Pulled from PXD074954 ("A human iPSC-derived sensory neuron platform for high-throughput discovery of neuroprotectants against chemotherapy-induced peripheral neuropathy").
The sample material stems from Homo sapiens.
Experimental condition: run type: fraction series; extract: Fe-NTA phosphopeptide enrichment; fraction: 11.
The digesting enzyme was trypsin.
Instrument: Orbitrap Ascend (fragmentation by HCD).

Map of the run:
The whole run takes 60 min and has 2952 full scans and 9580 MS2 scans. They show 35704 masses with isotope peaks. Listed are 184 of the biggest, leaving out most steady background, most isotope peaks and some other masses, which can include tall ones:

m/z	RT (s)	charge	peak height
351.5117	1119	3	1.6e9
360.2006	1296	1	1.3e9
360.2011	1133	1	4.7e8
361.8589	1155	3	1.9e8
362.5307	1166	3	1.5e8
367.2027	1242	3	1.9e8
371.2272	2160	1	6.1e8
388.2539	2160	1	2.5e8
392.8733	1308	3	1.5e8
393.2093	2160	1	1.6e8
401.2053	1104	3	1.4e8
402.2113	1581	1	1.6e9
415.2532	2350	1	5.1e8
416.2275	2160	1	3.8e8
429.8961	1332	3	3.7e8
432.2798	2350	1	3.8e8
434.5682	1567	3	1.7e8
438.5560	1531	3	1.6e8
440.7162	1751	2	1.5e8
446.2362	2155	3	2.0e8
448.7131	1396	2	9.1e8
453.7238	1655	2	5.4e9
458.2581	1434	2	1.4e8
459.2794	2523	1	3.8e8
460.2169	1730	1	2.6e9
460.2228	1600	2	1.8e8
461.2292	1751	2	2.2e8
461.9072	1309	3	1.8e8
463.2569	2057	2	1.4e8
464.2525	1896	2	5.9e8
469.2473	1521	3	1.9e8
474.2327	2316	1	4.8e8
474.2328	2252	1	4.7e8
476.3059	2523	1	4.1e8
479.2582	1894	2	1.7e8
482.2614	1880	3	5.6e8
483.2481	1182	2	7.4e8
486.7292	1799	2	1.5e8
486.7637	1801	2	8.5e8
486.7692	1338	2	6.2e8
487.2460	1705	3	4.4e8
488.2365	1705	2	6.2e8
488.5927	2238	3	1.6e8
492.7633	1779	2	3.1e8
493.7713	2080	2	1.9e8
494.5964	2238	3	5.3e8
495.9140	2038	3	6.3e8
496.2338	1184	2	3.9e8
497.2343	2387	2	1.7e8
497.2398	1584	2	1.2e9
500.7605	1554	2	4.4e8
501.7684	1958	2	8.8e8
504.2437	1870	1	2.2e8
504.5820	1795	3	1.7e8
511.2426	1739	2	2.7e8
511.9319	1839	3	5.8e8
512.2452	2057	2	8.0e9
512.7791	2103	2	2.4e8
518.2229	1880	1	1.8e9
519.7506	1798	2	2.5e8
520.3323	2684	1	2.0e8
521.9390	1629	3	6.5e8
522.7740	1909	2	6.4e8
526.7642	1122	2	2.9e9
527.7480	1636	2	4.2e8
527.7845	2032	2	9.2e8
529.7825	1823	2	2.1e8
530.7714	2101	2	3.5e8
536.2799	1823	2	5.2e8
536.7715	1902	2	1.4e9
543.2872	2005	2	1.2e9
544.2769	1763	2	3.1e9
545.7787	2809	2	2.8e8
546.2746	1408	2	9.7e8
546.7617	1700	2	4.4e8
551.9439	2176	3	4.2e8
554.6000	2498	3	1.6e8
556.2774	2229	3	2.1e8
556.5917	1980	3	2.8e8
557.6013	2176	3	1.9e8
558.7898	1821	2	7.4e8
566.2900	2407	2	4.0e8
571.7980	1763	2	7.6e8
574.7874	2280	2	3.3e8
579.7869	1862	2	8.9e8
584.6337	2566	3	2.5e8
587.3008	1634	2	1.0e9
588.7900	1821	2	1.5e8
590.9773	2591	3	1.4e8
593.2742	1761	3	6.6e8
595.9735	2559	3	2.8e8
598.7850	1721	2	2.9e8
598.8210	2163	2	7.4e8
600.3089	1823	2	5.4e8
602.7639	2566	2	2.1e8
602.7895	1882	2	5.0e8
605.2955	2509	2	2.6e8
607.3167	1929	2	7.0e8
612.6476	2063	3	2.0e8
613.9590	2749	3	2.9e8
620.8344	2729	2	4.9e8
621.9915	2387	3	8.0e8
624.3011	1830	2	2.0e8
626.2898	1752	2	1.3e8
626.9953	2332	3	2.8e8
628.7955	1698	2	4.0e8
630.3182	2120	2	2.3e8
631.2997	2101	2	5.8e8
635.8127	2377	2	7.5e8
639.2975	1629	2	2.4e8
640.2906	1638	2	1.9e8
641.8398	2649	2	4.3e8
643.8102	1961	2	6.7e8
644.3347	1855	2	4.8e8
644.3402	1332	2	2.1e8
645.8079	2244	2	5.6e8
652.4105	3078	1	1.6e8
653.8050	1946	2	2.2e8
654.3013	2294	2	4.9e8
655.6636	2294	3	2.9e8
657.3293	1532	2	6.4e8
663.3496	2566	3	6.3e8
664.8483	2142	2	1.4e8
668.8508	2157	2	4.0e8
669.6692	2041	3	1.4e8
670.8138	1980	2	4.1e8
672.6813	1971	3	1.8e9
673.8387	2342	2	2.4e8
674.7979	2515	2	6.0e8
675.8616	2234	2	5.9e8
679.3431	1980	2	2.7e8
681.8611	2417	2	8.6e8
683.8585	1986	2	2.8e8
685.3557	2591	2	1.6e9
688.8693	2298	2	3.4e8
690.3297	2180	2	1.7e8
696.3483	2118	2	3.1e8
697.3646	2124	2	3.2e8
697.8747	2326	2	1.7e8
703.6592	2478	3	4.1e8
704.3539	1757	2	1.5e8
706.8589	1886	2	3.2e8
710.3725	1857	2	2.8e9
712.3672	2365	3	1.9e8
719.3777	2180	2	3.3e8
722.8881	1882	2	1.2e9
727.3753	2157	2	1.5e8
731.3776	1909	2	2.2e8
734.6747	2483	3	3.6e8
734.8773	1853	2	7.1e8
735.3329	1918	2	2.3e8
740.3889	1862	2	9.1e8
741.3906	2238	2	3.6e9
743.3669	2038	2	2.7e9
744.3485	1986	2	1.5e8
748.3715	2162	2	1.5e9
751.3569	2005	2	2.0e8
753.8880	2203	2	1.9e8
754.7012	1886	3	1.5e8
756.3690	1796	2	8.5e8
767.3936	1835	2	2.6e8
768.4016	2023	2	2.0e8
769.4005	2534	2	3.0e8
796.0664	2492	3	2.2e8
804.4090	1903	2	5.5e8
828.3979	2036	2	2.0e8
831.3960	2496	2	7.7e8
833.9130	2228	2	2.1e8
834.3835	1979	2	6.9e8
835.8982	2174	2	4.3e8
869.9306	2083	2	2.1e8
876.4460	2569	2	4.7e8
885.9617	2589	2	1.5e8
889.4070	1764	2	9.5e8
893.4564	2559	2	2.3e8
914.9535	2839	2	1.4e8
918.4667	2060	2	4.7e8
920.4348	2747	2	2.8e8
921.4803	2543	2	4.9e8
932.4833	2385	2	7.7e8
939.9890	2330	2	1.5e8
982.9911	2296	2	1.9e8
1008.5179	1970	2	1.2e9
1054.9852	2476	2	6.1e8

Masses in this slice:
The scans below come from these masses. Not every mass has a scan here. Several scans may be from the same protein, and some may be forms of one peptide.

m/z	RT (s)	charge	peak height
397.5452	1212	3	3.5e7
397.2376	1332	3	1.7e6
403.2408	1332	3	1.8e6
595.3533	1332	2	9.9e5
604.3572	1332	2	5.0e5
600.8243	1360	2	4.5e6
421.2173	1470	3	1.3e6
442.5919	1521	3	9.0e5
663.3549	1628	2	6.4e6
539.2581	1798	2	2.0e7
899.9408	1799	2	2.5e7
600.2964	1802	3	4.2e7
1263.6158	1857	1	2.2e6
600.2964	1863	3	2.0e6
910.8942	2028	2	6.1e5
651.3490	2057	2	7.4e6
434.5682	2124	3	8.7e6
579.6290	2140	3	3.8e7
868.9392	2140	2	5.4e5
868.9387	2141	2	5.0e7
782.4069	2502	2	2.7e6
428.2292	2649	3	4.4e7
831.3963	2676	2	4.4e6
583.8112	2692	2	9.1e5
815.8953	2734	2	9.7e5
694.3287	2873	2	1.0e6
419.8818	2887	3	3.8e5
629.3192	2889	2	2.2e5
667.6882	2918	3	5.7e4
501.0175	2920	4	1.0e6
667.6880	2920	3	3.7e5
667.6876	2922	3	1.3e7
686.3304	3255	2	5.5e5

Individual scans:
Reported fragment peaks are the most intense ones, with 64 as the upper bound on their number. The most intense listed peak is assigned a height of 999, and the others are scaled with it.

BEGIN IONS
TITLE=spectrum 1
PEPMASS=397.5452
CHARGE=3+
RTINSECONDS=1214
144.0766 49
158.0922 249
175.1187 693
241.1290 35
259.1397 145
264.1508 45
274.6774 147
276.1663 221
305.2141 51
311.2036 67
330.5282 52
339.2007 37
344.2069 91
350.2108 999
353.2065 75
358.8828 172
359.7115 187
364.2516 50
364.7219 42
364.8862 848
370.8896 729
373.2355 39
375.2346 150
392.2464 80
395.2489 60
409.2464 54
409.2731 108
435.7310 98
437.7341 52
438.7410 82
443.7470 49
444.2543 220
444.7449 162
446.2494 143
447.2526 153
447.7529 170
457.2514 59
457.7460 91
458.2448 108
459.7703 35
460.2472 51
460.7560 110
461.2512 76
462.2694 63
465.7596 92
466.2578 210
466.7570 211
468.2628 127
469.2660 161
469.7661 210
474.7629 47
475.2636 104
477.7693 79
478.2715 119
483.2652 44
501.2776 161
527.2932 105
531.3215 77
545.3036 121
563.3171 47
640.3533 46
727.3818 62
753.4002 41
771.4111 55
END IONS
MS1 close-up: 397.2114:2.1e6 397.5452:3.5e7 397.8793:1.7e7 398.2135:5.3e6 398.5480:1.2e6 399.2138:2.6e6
Fragment assignments:
175.1187,y1+
276.1663,y2+
375.2346,y3+
392.2464,b1+
274.6774,b2++
158.0922,y1-NH3+
259.1397,y2-NH3+
444.2543,y4-H3PO4+
545.3036,y5-H3PO4+
531.3215,b2-NH3+
359.7115,b4-H3PO4++
409.2464,b5-H3PO4++
459.7703,b6-H3PO4++
364.2516,a1+
364.8862,parent-H3PO4+++
305.2141,tag ion
Interpretation: (+304.21)-SRTS(+79.97)VTR
Confidence: 65%
Close rivals: (+304.21)-SRT(+79.97)SVTR [30%]
The peaks do not settle the modification site.
Protein: Serine/arginine repetitive matrix protein 2 (SRRM2, Q9UQ35)

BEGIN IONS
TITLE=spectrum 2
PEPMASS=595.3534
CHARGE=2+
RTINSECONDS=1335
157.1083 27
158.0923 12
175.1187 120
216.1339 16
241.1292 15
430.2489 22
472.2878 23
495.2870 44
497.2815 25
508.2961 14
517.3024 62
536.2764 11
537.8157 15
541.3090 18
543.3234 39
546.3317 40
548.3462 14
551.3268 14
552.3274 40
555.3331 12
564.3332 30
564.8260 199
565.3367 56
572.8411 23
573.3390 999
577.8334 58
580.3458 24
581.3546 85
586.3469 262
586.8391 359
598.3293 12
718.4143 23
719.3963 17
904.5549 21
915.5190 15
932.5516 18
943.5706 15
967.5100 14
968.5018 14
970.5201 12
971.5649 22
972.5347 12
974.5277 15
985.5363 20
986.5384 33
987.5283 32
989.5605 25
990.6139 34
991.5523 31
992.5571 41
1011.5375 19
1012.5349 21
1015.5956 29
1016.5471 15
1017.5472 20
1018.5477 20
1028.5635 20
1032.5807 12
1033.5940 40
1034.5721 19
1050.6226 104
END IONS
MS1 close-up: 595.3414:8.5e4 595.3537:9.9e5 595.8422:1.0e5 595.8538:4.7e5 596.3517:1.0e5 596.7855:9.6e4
Fragment assignments: no ion series assigned
Interpretation: unassigned

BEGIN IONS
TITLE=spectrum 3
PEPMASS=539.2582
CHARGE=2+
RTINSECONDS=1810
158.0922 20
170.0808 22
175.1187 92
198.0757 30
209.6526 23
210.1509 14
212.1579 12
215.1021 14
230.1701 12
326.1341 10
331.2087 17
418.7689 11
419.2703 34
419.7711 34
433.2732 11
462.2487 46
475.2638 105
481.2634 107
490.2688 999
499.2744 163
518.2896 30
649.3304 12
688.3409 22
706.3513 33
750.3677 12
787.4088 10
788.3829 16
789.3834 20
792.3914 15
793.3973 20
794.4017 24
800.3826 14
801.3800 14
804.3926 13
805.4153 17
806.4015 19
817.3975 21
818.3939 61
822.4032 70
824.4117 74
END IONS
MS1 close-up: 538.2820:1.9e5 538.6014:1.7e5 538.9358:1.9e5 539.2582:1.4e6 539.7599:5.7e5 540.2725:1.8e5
Fragment assignments:
175.1187,y1+
331.2087,y3+
462.2487,y4+
158.0922,y1-NH3+
518.2896,b3-H3PO4+
649.3304,b4-H3PO4+
706.3513,b5-H3PO4+
805.4153,b6-H3PO4+
490.2688,parent-H3PO4++
Interpretation: (+304.21)-GSS(+79.97)MGVR
Confidence: 65%
Close rivals: (+304.21)-GS(+79.97)SMGVR [30%]
The peaks do not settle the modification site.
Protein: Serine/threonine-protein kinase TAO1 (TAOK1, Q7L7X3)

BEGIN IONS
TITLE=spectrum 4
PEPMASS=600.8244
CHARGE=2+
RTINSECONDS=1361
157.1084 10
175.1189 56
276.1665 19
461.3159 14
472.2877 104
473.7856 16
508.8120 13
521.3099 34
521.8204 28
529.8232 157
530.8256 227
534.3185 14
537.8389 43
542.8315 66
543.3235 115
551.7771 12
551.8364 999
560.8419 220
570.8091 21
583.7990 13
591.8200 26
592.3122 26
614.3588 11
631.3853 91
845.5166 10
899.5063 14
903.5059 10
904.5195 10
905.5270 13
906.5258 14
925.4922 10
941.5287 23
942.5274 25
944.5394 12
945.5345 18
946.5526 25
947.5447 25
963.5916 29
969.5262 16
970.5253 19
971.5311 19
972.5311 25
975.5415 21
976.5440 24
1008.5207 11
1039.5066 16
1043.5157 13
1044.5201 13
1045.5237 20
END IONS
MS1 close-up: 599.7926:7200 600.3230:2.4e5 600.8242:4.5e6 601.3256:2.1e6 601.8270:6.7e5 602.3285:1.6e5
Fragment assignments:
175.1189,y1+
276.1665,y2+
472.2877,y4+
461.3159,b1+
157.1084,y1-H2O+
631.3853,b3-H3PO4+
1008.5207,b6-H2O+
551.8364,parent-H3PO4++
591.8200,parent-H2O++
592.3122,parent-NH3++
Interpretation: (+304.21)-RTS(+79.97)PVTR
Confidence: 50%
Close rivals: (+304.21)-RT(+79.97)SPVTR [10%]
The peaks do not settle the modification site.
Protein: Serine/arginine repetitive matrix protein 2 (SRRM2, Q9UQ35), if the peptide is right

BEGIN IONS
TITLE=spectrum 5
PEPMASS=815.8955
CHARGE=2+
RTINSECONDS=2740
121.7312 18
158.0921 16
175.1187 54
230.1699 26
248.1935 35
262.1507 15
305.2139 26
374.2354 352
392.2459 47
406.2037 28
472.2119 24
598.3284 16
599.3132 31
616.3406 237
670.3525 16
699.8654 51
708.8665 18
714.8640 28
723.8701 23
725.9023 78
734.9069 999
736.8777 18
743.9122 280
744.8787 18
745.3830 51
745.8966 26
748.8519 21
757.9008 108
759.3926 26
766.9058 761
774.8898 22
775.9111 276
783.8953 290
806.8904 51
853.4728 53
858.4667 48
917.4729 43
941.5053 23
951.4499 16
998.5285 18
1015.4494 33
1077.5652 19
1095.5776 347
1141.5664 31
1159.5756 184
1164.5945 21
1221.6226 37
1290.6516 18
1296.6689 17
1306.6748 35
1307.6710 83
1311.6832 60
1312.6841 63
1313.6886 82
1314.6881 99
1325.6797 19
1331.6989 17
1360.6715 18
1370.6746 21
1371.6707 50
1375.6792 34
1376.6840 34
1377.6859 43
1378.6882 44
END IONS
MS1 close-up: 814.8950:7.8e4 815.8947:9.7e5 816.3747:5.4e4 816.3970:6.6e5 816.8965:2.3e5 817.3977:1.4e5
Fragment assignments:
175.1187,y1+
262.1507,y2+
406.2037,y4+
616.3406,y6+
745.3830,y7+
858.4667,y8+
1159.5756,y11+
472.2119,b1+
1015.4494,b6+
158.0921,y1-NH3+
598.3284,y6-H2O+
599.3132,y6-NH3+
941.5053,y9-CH4SO+
998.5285,y10-CH4SO+
1095.5776,y11-CH4SO+
1141.5664,y11-H2O+
917.4729,b6-H3PO4+
951.4499,b6-CH4SO+
766.9058,parent-H3PO4++
783.8953,parent-CH4SO++
806.8904,parent-H2O++
305.2139,tag ion
Interpretation: (+304.21)-S(+79.97)PGM(+15.99)LEPLGSSR
Confidence: 99%
Protein: Serine/arginine repetitive matrix protein 2 (SRRM2, Q9UQ35)

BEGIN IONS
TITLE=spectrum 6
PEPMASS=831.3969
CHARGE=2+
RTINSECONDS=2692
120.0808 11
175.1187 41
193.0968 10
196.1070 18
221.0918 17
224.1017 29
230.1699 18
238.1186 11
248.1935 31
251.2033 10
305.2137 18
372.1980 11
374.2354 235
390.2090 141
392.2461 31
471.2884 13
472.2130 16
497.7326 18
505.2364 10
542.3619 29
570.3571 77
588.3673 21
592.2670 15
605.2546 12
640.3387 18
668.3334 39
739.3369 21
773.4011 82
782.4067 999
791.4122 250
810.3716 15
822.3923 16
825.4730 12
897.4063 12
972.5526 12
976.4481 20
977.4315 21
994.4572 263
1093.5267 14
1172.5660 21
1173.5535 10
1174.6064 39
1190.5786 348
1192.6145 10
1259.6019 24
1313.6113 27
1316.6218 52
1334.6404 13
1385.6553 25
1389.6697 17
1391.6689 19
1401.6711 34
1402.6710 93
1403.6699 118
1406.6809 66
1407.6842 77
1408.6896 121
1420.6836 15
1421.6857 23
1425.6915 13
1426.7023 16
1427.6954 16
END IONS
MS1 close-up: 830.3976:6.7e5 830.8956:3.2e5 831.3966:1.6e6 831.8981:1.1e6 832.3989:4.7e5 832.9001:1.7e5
Fragment assignments:
175.1187,y1+
390.2090,y3+
505.2364,y4+
592.2670,y5+
739.3369,y6+
810.3716,y7+
897.4063,y8+
994.4572,y9+
497.7326,y9++
1093.5267,y10+
1190.5786,y11+
472.2130,b1+
668.3334,b3+
372.1980,y3-H2O+
976.4481,y9-H2O+
977.4315,y9-NH3+
1172.5660,y11-H2O+
1173.5535,y11-NH3+
471.2884,b2-H3PO4+
570.3571,b3-H3PO4+
825.4730,b6-H3PO4+
972.5526,b7-H3PO4+
1174.6064,b9-H3PO4+
640.3387,a3+
782.4067,parent-H3PO4++
822.3923,parent-H2O++
605.2546,internal PSAFSD
120.0808,imm(F)
305.2137,tag ion
Interpretation: (+304.21)-S(+79.97)PVPSAFSDQSR
Confidence: 99%
Protein: Serine/arginine repetitive matrix protein 2 (SRRM2, Q9UQ35)

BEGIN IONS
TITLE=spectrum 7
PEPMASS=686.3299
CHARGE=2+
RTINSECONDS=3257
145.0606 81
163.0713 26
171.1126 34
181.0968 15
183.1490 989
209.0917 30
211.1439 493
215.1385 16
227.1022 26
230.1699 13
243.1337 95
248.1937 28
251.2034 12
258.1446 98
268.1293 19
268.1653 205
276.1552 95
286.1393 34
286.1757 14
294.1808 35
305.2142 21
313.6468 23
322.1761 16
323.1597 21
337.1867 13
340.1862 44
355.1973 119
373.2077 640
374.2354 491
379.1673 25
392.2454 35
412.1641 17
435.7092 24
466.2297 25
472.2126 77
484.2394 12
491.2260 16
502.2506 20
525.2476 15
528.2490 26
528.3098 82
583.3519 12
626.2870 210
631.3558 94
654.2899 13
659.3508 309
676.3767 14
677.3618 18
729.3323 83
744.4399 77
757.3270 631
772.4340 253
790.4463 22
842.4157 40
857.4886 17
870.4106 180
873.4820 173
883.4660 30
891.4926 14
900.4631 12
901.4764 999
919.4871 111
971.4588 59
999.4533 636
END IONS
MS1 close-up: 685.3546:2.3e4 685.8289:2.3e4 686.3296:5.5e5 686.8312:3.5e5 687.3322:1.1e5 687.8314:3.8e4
Fragment assignments:
163.0713,y2+
276.1552,y3+
373.2077,y4+
502.2506,y5+
472.2126,b1+
626.2870,b3+
757.3270,b4+
870.4106,b5+
999.4533,b6+
145.0606,y2-H2O+
258.1446,y3-H2O+
355.1973,y4-H2O+
484.2394,y5-H2O+
528.3098,b3-H3PO4+
659.3508,b4-H3PO4+
772.4340,b5-H3PO4+
901.4764,b6-H3PO4+
729.3323,a4+
842.4157,a5+
971.4588,a6+
171.1126,internal LG
183.1490,internal PL-CO
209.0917,internal EP-H2O
211.1439,internal PL
215.1385,internal LE-CO
227.1022,internal EP
243.1337,internal LE
268.1653,internal PLG
322.1761,internal LEP-H2O
340.1862,internal LEP
528.2490,internal PGMLE
305.2142,tag ion
Interpretation: (+304.21)-S(+79.97)PGMLEPLGS
Confidence: 99%
Protein: Serine/arginine repetitive matrix protein 2 (SRRM2, Q9UQ35)

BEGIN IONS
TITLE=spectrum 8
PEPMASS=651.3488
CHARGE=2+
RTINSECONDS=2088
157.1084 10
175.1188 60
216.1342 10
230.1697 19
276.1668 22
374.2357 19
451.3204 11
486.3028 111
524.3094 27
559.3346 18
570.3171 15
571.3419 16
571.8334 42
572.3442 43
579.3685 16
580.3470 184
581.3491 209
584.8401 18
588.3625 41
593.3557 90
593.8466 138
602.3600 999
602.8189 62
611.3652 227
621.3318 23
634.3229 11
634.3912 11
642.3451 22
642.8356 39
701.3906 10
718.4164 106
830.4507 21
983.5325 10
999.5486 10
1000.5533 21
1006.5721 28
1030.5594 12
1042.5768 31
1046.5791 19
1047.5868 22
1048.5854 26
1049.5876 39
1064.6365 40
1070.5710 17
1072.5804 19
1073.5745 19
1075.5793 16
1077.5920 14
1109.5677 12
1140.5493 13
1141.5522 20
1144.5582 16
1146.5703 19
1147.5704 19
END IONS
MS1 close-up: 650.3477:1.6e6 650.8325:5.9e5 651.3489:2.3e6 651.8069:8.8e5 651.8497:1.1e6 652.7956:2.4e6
Fragment assignments:
175.1188,y1+
276.1668,y2+
486.3028,y4+
157.1084,y1-H2O+
718.4164,b4-H3PO4+
1109.5677,b7-H2O+
602.3600,parent-H3PO4++
642.3451,parent-H2O++
642.8356,parent-NH3++
Interpretation: (+304.21)-S(+79.97)RTSPITR
Confidence: 50%
Close rivals: (+304.21)-SRTS(+79.97)PITR [35%]
The peaks do not settle the modification site.
Protein: Serine/arginine repetitive matrix protein 2 (SRRM2, Q9UQ35)

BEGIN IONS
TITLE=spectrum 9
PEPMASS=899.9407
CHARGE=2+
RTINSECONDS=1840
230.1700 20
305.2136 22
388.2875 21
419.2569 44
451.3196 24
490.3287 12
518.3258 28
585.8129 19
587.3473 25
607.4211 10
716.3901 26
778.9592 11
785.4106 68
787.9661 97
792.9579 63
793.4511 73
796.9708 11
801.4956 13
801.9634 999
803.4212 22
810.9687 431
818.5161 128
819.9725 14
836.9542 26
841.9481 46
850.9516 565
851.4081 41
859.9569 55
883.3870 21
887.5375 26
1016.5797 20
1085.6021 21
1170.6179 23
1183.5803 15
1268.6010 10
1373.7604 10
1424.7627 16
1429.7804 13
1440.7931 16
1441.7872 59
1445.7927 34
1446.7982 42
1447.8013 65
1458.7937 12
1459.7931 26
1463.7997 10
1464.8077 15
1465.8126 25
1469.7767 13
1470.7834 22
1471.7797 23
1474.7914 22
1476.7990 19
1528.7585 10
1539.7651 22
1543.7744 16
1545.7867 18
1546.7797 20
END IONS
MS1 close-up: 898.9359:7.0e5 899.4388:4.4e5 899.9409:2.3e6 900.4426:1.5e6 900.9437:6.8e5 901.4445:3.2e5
Fragment assignments:
451.3196,y1+
607.4211,y2+
818.5161,y4+
419.2569,b1+
518.3258,b2+
801.4956,y4-NH3+
887.5375,y5-H3PO4+
1016.5797,y6-H3PO4+
1183.5803,y7-H3PO4+
587.3473,b3-H3PO4+
716.3901,b4-H3PO4+
883.3870,b5-H3PO4+
490.3287,a2+
850.9516,parent-H3PO4++
305.2136,tag ion
Interpretation: (+304.21)-NVS(+79.97)ES(+79.97)PNRK(+304.21)
Confidence: 99%
Protein: Peptidyl-prolyl cis-trans isomerase G (PPIG, Q13427)

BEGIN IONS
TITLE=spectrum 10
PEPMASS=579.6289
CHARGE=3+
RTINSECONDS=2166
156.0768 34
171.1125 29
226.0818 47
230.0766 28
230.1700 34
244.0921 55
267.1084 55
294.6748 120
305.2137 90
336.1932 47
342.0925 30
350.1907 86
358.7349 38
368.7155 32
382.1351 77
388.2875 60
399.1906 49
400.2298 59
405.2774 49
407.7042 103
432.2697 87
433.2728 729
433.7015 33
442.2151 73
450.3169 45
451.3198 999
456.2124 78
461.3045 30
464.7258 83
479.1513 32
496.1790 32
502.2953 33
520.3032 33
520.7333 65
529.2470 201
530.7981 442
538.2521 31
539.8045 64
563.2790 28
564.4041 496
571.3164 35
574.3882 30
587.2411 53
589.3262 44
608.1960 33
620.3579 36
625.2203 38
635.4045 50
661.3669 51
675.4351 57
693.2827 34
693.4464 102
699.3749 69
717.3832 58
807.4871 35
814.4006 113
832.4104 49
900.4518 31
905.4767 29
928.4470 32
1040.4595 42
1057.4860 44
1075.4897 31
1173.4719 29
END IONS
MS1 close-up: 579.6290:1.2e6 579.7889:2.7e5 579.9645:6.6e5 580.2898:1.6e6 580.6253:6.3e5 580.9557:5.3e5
Fragment assignments:
451.3198,y1+
564.4041,y2+
693.4464,y3+
807.4871,y4+
433.2728,b1+
520.3032,b2+
1173.4719,b7+
675.4351,y3-H2O+
502.2953,b2-H2O+
589.3262,b3-H3PO4+
717.3832,b4-H3PO4+
832.4104,b5-H3PO4+
1075.4897,b7-H3PO4+
405.2774,a1+
230.0766,internal DN
244.0921,internal QD
305.2137,tag ion
Interpretation: (+304.21)-QSS(+79.97)QDNELK(+304.21)
Confidence: 95%
Protein: Peptidyl-prolyl cis-trans isomerase G (PPIG, Q13427)

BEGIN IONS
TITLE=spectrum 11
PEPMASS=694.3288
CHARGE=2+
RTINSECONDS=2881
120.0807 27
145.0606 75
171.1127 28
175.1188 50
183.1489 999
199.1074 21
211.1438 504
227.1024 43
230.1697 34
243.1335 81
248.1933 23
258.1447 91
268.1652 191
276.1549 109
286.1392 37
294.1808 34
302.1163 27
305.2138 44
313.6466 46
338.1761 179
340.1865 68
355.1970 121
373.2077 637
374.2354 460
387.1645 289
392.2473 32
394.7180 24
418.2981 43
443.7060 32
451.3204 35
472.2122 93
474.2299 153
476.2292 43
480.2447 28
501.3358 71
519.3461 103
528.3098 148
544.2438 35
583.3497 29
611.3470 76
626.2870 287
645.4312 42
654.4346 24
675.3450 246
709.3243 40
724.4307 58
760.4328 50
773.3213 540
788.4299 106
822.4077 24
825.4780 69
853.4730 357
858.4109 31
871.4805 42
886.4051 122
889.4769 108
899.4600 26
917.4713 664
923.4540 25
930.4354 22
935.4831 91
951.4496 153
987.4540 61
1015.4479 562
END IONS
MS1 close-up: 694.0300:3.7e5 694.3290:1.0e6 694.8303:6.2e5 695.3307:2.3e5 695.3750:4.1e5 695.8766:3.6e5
Compared with scan 7, the neutral mass is about 16.00 Da heavier. Shared peaks include that scan's b1+, b3+, y3+ and y4+. Shifted by that mass: that scan's b4+ to 773.3213, b5+ to 886.4051, b6+ to 1015.4479.
Fragment assignments:
276.1549,y3+
373.2077,y4+
472.2122,b1+
626.2870,b3+
773.3213,b4+
886.4051,b5+
1015.4479,b6+
145.0606,y2-H2O+
258.1447,y3-H2O+
355.1970,y4-H2O+
528.3098,b3-H3PO4+
675.3450,b4-H3PO4+
709.3243,b4-CH4SO+
788.4299,b5-H3PO4+
822.4077,b5-CH4SO+
917.4713,b6-H3PO4+
951.4496,b6-CH4SO+
858.4109,a5+
987.4540,a6+
171.1127,internal LG
183.1489,internal PL-CO
199.1074,internal EP-CO
211.1438,internal PL
227.1024,internal EP
243.1335,internal LE
268.1652,internal PLG
302.1163,internal PGM(+15.99)
340.1865,internal LEP
544.2438,internal PGM(+15.99)LE
305.2138,tag ion
Interpretation: (+304.21)-S(+79.97)PGM(+15.99)LEPLGS
Confidence: 99%
Protein: Serine/arginine repetitive matrix protein 2 (SRRM2, Q9UQ35)

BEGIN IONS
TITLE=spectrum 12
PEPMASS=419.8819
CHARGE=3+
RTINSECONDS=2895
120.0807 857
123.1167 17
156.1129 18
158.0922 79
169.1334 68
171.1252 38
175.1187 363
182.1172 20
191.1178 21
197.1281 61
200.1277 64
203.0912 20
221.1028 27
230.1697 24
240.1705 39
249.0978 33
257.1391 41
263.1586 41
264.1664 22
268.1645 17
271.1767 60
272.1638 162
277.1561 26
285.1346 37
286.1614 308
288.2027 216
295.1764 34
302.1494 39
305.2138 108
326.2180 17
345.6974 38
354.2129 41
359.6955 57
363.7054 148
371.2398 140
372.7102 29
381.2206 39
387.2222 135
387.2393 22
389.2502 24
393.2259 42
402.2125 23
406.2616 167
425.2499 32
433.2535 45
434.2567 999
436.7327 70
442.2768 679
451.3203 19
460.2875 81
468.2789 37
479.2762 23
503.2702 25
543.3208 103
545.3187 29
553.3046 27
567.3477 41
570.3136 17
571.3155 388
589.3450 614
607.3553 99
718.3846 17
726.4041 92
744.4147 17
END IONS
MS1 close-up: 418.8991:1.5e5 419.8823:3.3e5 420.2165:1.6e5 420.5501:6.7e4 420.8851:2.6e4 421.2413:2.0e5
Fragment assignments:
175.1187,y1+
288.2027,y2+
434.2567,b1+
571.3155,b2+
286.1614,b2++
718.3846,b3+
359.6955,b3++
158.0922,y1-NH3+
271.1767,y2-NH3+
371.2398,y3-H3PO4+
442.2768,y4-H3PO4+
589.3450,y5-H3PO4+
295.1764,y5-H3PO4++
726.4041,y6-H3PO4+
363.7054,y6-H3PO4++
553.3046,b2-H2O+
277.1561,b2-H2O++
436.7327,b5-H3PO4++
406.2616,a1+
543.3208,a2+
387.2222,parent-H3PO4+++
257.1391,internal HF-CO
285.1346,internal HF
120.0807,imm(F)
305.2138,tag ion
Interpretation: (+304.21)-EHFAT(+79.97)IR
Confidence: 99%
Protein: Serine/threonine-protein kinase TAO1 (TAOK1, Q7L7X3)

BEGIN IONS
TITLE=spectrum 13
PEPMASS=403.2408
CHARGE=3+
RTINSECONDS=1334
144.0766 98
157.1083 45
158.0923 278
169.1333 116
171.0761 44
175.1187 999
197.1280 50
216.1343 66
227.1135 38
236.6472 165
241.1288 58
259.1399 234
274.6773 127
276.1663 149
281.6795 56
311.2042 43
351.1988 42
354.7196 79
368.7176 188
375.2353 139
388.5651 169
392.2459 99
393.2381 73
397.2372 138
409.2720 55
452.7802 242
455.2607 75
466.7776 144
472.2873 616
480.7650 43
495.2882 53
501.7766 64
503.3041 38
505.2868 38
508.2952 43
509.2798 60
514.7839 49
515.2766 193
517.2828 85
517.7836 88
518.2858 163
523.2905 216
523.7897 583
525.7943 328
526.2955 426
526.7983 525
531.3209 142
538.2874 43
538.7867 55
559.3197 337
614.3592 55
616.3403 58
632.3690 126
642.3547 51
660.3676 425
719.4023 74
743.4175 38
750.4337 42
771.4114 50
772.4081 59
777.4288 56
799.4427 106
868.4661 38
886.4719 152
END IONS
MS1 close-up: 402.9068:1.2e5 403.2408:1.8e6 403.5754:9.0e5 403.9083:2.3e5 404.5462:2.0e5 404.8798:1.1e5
Fragment assignments:
175.1187,y1+
276.1663,y2+
375.2353,y3+
472.2873,y4+
236.6472,y4++
559.3197,y5+
660.3676,y6+
392.2459,b1+
274.6773,b2++
368.7176,b4++
466.7776,b6++
157.1083,y1-H2O+
158.0923,y1-NH3+
259.1399,y2-NH3+
455.2607,y4-NH3+
642.3547,y6-H2O+
799.4427,y7-NH3+
531.3209,b2-NH3+
632.3690,b3-NH3+
719.4023,b4-NH3+
508.2952,b7-H2O++
397.2372,parent-H2O+++
169.1333,internal PV-CO
197.1280,internal PV
Interpretation: (+304.21)-SRTSPVTR
Confidence: 99%
Protein: Serine/arginine repetitive matrix protein 2 (SRRM2, Q9UQ35)

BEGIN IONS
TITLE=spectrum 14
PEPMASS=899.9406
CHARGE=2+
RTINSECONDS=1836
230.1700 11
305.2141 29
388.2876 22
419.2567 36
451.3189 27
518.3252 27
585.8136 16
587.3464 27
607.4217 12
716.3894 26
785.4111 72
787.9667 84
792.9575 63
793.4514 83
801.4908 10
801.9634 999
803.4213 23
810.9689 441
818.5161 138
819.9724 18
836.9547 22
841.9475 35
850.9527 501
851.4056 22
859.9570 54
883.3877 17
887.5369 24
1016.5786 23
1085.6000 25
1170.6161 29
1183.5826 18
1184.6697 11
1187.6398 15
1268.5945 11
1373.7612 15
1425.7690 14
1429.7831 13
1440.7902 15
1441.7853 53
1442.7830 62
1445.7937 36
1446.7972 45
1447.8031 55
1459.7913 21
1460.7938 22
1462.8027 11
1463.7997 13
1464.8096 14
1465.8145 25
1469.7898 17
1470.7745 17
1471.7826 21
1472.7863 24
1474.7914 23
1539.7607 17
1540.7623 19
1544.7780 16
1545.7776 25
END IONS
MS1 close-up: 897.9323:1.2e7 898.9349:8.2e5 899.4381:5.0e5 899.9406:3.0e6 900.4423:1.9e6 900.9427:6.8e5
Same precursor as scan 9 and at about the same time. Recurring here: scan 9's b1+, b2+, y1+, y2+ and y4+.
Fragment assignments:
451.3189,y1+
607.4217,y2+
818.5161,y4+
419.2567,b1+
518.3252,b2+
801.4908,y4-NH3+
887.5369,y5-H3PO4+
1016.5786,y6-H3PO4+
1183.5826,y7-H3PO4+
587.3464,b3-H3PO4+
716.3894,b4-H3PO4+
883.3877,b5-H3PO4+
850.9527,parent-H3PO4++
305.2141,tag ion
Interpretation: (+304.21)-NVS(+79.97)ES(+79.97)PNRK(+304.21)
Confidence: 99%
Protein: Peptidyl-prolyl cis-trans isomerase G (PPIG, Q13427)

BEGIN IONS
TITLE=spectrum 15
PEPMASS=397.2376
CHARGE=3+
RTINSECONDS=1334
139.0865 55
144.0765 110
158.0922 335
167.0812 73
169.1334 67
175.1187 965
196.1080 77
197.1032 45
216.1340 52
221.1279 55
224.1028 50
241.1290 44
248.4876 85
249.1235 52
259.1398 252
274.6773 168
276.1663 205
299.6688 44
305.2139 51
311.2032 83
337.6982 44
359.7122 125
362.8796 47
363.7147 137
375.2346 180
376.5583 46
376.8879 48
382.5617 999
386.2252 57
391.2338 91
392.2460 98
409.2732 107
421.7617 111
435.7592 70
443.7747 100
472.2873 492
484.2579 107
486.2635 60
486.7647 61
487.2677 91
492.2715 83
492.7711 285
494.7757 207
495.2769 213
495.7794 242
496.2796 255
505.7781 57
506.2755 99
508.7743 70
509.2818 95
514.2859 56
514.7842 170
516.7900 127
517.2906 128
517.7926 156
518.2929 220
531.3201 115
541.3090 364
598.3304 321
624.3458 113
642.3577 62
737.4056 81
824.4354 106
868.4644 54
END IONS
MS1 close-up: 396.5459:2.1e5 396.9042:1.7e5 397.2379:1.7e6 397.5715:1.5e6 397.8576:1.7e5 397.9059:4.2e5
Compared with scan 13, the neutral mass is about 18.01 Da lighter. Recurring here: that scan's b1+, b2++, y1+, y2+, y3+ and y4+. Shifted by that mass, divided by the ion's charge: scan 13's b4++ to 359.7122, y5+ to 541.3090, y6+ to 642.3577.
Fragment assignments:
175.1187,y1+
276.1663,y2+
375.2346,y3+
472.2873,y4+
541.3090,y5+
642.3577,y6+
392.2460,b1+
274.6773,b2++
359.7122,b4++
158.0922,y1-NH3+
259.1398,y2-NH3+
624.3458,y6-H2O+
531.3201,b2-NH3+
391.2338,parent-H2O+++
305.2139,tag ion
Interpretation: (+304.21)-SRTS(-18.01)PVTR
Confidence: 85%
Close rivals: (+304.21)-SRT(-18.01)SPVTR [5%]
The peaks do not settle the modification site.
Protein: Serine/arginine repetitive matrix protein 2 (SRRM2, Q9UQ35)

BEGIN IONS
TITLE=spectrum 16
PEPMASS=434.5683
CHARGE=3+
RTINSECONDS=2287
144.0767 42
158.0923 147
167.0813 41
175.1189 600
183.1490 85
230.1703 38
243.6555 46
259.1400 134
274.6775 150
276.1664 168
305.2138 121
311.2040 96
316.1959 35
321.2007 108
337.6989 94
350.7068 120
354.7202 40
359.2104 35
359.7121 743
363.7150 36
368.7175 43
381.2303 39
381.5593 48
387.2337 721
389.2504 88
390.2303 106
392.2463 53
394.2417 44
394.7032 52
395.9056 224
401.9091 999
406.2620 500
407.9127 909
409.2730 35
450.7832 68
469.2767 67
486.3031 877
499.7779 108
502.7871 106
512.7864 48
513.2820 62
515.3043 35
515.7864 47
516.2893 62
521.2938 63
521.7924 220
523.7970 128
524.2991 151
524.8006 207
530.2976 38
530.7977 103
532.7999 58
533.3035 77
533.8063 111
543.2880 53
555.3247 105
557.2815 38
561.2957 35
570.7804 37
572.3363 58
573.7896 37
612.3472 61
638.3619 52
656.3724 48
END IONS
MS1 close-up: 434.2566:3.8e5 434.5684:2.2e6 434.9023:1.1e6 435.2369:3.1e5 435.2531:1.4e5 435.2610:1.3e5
Fragment assignments:
175.1189,y1+
276.1664,y2+
389.2504,y3+
486.3031,y4+
243.6555,y4++
392.2463,b1+
274.6775,b2++
158.0923,y1-NH3+
259.1400,y2-NH3+
469.2767,y4-NH3+
555.3247,y5-H3PO4+
656.3724,y6-H3PO4+
316.1959,b3-H2O++
359.7121,b4-H3PO4++
515.3043,b7-H3PO4++
401.9091,parent-H3PO4+++
305.2138,tag ion
Interpretation: (+304.21)-SRTS(+79.97)PITR
Confidence: 85%
Close rivals: (+304.21)-SRT(+79.97)SPITR [15%]
The peaks do not settle the modification site.
Protein: Serine/arginine repetitive matrix protein 2 (SRRM2, Q9UQ35)

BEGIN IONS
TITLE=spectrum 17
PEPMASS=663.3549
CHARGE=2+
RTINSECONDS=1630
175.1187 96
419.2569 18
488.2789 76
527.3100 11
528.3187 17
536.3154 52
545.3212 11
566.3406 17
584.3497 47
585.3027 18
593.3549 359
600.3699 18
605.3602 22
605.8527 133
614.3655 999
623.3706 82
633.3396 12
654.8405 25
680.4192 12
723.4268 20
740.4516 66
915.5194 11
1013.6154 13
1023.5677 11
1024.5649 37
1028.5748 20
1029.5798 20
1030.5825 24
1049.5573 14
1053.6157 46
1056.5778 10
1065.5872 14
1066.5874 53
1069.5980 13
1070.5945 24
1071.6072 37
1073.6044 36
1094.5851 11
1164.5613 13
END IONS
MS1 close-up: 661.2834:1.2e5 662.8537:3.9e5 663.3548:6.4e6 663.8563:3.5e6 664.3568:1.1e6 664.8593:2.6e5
Fragment assignments:
175.1187,y1+
740.4516,y6+
419.2569,b1+
723.4268,y6-NH3+
488.2789,b2-H3PO4+
1053.6157,b7-H3PO4+
527.3100,b7-H3PO4++
614.3655,parent-H3PO4++
654.8405,parent-NH3++
566.3406,internal PQALR
Interpretation: (+304.21)-NS(+79.97)PQALRR
Confidence: 90%
Protein: Serine/threonine-protein kinase TAO1 (TAOK1, Q7L7X3)

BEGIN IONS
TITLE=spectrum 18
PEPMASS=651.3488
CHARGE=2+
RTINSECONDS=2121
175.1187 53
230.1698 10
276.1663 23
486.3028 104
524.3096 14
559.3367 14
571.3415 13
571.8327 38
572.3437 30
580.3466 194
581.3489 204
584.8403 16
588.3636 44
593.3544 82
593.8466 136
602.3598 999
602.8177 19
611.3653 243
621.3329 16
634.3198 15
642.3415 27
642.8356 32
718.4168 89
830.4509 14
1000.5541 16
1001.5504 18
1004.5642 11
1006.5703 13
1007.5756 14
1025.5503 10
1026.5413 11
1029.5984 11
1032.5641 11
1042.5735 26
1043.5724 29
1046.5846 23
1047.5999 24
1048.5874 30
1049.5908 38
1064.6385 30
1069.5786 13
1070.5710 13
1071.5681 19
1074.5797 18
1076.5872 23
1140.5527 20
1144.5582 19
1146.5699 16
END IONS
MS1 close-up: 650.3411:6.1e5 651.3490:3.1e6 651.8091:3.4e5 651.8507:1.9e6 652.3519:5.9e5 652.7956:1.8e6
The same neutral mass as scan 16, in a different charge state, but 3 min earlier. The peaks in common include scan 16's y1+, y2+ and y4+.
Fragment assignments:
175.1187,y1+
276.1663,y2+
486.3028,y4+
1026.5413,b6+
718.4168,b4-H3PO4+
1029.5984,b7-H3PO4+
602.3598,parent-H3PO4++
642.3415,parent-H2O++
642.8356,parent-NH3++
Interpretation: (+304.21)-SRTS(+79.97)PITR
Confidence: 60%
Close rivals: (+304.21)-S(+79.97)RTSPITR [25%]; (+304.21)-SRT(+79.97)SPITR [5%]
The peaks do not settle the modification site.
Protein: Serine/arginine repetitive matrix protein 2 (SRRM2, Q9UQ35)

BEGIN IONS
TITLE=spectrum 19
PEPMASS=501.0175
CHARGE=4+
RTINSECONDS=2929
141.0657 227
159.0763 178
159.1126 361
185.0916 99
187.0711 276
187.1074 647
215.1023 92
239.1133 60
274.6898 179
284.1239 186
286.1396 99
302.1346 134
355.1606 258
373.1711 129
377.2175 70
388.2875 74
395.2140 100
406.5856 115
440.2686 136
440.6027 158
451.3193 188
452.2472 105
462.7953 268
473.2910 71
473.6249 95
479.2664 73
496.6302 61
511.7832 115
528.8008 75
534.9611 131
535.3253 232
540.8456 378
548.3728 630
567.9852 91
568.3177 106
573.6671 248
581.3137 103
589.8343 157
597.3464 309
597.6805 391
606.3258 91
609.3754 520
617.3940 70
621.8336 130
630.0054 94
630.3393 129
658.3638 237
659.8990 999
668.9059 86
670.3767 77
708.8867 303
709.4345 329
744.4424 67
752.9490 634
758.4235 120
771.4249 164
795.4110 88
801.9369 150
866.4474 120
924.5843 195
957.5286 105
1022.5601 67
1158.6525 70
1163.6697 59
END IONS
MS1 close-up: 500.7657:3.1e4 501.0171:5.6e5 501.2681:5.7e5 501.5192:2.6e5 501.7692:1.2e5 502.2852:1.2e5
Fragment assignments:
451.3193,y1+
548.3728,y2+
274.6898,y2++
1022.5601,y6+
511.7832,y6++
589.8343,y7++
658.3638,y8++
708.8867,y9++
758.4235,y10++
801.9369,y11++
534.9611,y11+++
567.9852,y12+++
606.3258,y13+++
630.0054,y14+++
185.0916,b2+
617.3940,y3-H3PO4+
924.5843,y6-H3PO4+
462.7953,y6-H3PO4++
540.8456,y7-H3PO4++
609.3754,y8-H3PO4++
659.8990,y9-H3PO4++
709.4345,y10-H3PO4++
752.9490,y11-H3PO4++
159.0763,internal AD-CO
159.1126,internal VS-CO
187.0711,internal AD
187.1074,internal VS
215.1023,internal DV
239.1133,internal TH
284.1239,internal DVS-H2O
286.1396,internal ADV
302.1346,internal DVS
373.1711,internal ADVS
395.2140,internal THR
568.3177,y12+++ isotope
630.3393,y14+++ isotope
Interpretation: (+42.01)-AADVSVTHRPPLS(+79.97)PK(+304.21)
Confidence: 99%
Protein: Isoform 2 of Ribonucleoprotein PTB-binding 1 (RAVER1, Q8IY67-2) (or a close relative)

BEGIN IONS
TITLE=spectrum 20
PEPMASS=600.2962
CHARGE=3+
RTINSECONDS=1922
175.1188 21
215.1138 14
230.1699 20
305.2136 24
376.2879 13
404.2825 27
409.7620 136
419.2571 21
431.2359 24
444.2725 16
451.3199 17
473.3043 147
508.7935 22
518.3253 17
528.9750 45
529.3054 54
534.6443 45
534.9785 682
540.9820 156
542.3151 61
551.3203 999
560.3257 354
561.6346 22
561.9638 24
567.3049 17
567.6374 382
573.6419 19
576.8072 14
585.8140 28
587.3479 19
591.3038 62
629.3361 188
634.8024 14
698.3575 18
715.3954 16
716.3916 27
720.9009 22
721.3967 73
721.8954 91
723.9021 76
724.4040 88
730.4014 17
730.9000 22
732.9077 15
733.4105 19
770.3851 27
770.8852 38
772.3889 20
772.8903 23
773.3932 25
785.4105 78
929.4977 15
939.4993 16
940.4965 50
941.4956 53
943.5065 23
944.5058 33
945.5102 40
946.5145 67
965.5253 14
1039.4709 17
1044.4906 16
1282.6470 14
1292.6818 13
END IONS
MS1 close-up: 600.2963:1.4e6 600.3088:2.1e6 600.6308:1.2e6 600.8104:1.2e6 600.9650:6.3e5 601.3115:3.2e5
The same neutral mass as scan 9, in a different charge state. The peaks in common include that scan's b1+, b2+ and y1+.
Fragment assignments:
451.3199,y1+
409.7620,y4++
419.2571,b1+
518.3253,b2+
444.2725,y5-H3PO4++
508.7935,y6-H3PO4++
1282.6470,y8-H3PO4+
587.3479,b3-H3PO4+
716.3916,b4-H3PO4+
567.6374,parent-H3PO4+++
305.2136,tag ion
Interpretation: (+304.21)-NVS(+79.97)ES(+79.97)PNRK(+304.21)
Confidence: 90%
Protein: Peptidyl-prolyl cis-trans isomerase G (PPIG, Q13427)

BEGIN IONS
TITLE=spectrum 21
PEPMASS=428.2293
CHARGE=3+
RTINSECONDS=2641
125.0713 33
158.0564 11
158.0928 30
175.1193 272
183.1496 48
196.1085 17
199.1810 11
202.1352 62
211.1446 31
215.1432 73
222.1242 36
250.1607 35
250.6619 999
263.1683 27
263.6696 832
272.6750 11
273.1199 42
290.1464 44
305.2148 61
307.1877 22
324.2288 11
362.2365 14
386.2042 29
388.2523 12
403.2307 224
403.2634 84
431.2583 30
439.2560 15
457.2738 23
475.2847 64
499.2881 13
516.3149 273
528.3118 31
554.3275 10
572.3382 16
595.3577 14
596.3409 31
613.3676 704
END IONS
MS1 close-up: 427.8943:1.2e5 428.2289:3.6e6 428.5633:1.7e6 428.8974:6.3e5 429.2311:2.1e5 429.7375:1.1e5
Fragment assignments:
175.1193,y1+
290.1464,y2+
403.2307,y3+
516.3149,y4+
613.3676,y5+
307.1877,y5++
158.0928,y1-NH3+
273.1199,y2-NH3+
386.2042,y3-NH3+
499.2881,y4-NH3+
595.3577,y5-H2O+
596.3409,y5-NH3+
475.2847,b2-H3PO4+
572.3382,b3-H3PO4+
183.1496,internal PL-CO
211.1446,internal PL
324.2288,internal PLL
439.2560,internal PLLD
305.2148,tag ion
Interpretation: (+304.21)-TS(+79.97)PPLLDR
Confidence: 60%
Close rivals: (+304.21)-T(+79.97)SPPLLDR [35%]
The peaks do not settle the modification site.
Protein: Serine/arginine repetitive matrix protein 2 (SRRM2, Q9UQ35)

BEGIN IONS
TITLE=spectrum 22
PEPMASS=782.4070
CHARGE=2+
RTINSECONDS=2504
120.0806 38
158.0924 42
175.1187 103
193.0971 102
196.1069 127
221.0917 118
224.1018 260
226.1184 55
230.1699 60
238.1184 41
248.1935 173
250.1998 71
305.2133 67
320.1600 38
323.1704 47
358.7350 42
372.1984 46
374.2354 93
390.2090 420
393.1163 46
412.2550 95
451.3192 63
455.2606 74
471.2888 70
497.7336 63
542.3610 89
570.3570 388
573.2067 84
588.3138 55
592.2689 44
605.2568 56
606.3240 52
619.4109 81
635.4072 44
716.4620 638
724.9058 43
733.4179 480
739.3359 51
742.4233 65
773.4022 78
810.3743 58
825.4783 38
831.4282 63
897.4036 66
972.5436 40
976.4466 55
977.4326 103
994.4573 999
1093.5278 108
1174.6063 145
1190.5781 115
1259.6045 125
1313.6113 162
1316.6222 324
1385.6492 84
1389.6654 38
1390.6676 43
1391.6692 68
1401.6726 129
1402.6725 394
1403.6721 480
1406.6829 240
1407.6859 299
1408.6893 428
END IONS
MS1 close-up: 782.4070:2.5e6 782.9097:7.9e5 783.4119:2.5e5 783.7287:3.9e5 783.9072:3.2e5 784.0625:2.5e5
Relative to scan 6, this peptide measures about 97.98 Da lighter. The peaks in common include scan 6's y5+, y6+, y7+, y8+, y9+, y9++, y10+ and y11+. Moved by the same mass: scan 6's b1+ to 374.2354, b3+ to 570.3570.
Fragment assignments:
175.1187,y1+
390.2090,y3+
592.2689,y5+
739.3359,y6+
810.3743,y7+
897.4036,y8+
994.4573,y9+
497.7336,y9++
1093.5278,y10+
1190.5781,y11+
374.2354,b1+
471.2888,b2+
570.3570,b3+
825.4783,b6+
972.5436,b7+
1174.6063,b9+
158.0924,y1-NH3+
372.1984,y3-H2O+
976.4466,y9-H2O+
977.4326,y9-NH3+
542.3610,a3+
773.4022,parent-H2O++
605.2568,internal PSAFSD
120.0806,imm(F)
305.2133,tag ion
Interpretation: (+304.21)-S(-18.01)PVPSAFSDQSR
Confidence: 90%
Protein: Serine/arginine repetitive matrix protein 2 (SRRM2, Q9UQ35)

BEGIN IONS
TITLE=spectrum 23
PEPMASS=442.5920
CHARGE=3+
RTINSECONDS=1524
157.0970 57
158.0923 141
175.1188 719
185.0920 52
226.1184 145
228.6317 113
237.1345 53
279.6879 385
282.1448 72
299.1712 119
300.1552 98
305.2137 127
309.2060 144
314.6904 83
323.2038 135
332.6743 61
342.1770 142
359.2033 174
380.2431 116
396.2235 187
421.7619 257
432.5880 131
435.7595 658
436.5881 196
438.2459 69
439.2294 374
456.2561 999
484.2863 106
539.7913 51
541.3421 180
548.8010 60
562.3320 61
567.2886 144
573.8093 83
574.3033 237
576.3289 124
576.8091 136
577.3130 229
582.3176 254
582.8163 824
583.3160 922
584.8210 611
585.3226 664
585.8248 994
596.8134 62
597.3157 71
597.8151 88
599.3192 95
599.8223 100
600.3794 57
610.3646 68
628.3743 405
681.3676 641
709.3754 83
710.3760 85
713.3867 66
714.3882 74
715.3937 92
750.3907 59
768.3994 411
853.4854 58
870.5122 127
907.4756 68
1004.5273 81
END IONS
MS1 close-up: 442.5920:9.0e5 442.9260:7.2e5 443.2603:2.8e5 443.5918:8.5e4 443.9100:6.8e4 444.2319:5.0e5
Fragment assignments:
175.1188,y1+
359.2033,y3+
456.2561,y4+
228.6317,y4++
681.3676,y6+
768.3994,y7+
279.6879,b2++
323.2038,b3++
870.5122,b5+
435.7595,b5++
484.2863,b6++
576.3289,b8++
158.0923,y1-NH3+
342.1770,y3-NH3+
438.2459,y4-H2O+
439.2294,y4-NH3+
567.2886,y5-NH3+
332.6743,y6-NH3++
750.3907,y7-H2O+
907.4756,y8-NH3+
541.3421,b2-NH3+
628.3743,b3-NH3+
314.6904,b3-NH3++
853.4854,b5-NH3+
436.5881,parent-H2O+++
157.0970,internal SP-CO
185.0920,internal SP
226.1184,internal PQ
282.1448,internal PPS
305.2137,tag ion
Interpretation: (+304.21)-PRSPQPPSR
Confidence: 80%

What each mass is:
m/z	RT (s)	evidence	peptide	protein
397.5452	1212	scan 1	(+304.21)-SRTS(+79.97)VTR (site uncertain)	SRRM2
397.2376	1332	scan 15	(+304.21)-SRTS(-18.01)PVTR (site uncertain)	SRRM2
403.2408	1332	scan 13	(+304.21)-SRTSPVTR	SRRM2
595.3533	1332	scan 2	unassigned	-
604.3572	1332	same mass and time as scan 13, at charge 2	(+304.21)-SRTSPVTR	SRRM2
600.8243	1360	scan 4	(+304.21)-RTS(+79.97)PVTR (only a guess)	SRRM2, if the peptide is right
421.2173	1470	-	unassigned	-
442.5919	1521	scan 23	(+304.21)-PRSPQPPSR (uncertain)	-
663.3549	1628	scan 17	(+304.21)-NS(+79.97)PQALRR	TAOK1
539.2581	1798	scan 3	(+304.21)-GSS(+79.97)MGVR (site uncertain)	TAOK1
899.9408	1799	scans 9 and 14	(+304.21)-NVS(+79.97)ES(+79.97)PNRK(+304.21)	PPIG
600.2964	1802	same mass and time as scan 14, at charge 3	(+304.21)-NVS(+79.97)ES(+79.97)PNRK(+304.21)	PPIG
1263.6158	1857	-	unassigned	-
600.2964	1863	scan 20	(+304.21)-NVS(+79.97)ES(+79.97)PNRK(+304.21)	PPIG
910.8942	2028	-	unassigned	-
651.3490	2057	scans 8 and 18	(+304.21)-SRTS(+79.97)PITR (site uncertain)	SRRM2
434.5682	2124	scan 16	(+304.21)-SRTS(+79.97)PITR (site uncertain)	SRRM2
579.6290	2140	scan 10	(+304.21)-QSS(+79.97)QDNELK(+304.21)	PPIG
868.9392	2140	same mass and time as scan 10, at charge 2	(+304.21)-QSS(+79.97)QDNELK(+304.21)	PPIG
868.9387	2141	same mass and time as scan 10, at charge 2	(+304.21)-QSS(+79.97)QDNELK(+304.21)	PPIG
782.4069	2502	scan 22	(+304.21)-S(-18.01)PVPSAFSDQSR	SRRM2
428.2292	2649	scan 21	(+304.21)-TS(+79.97)PPLLDR (site uncertain)	SRRM2
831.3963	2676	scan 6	(+304.21)-S(+79.97)PVPSAFSDQSR	SRRM2
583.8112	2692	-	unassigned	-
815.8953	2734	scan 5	(+304.21)-S(+79.97)PGM(+15.99)LEPLGSSR	SRRM2
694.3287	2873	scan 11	(+304.21)-S(+79.97)PGM(+15.99)LEPLGS	SRRM2
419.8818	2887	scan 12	(+304.21)-EHFAT(+79.97)IR	TAOK1
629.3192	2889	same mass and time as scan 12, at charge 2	(+304.21)-EHFAT(+79.97)IR	TAOK1
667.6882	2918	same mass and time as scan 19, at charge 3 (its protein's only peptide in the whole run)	(+42.01)-AADVSVTHRPPLS(+79.97)PK(+304.21)	RAVER1 (or a close relative) (rests on one peptide)
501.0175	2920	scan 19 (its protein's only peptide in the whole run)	(+42.01)-AADVSVTHRPPLS(+79.97)PK(+304.21)	RAVER1 (or a close relative) (rests on one peptide)
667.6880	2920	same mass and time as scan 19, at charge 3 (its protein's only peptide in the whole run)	(+42.01)-AADVSVTHRPPLS(+79.97)PK(+304.21)	RAVER1 (or a close relative) (rests on one peptide)
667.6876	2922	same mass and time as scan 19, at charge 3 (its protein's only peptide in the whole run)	(+42.01)-AADVSVTHRPPLS(+79.97)PK(+304.21)	RAVER1 (or a close relative) (rests on one peptide)
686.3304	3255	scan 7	(+304.21)-S(+79.97)PGMLEPLGS	SRRM2

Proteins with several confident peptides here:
- Scans 1, 5, 6, 7, 8, 11, 13, 15, 16, 18, 21 and 22: 7 peptides of Serine/arginine repetitive matrix protein 2 (SRRM2, Q9UQ35). These scans cover residues 1902-1908, 1972-1979, 1984-1991, 2132-2143, 2397-2404 and 2449-2460 of its 2752 residues. Scan 4 may belong here too.
- Scans 3, 12 and 17: 3 peptides of Serine/threonine-protein kinase TAO1 (TAOK1, Q7L7X3). These scans cover residues 436-442 and 957-971 of its 1001 residues.
- Scans 9, 10, 14 and 20: 2 peptides of Peptidyl-prolyl cis-trans isomerase G (PPIG, Q13427). These scans cover residues 411-419 and 694-702 of its 754 residues.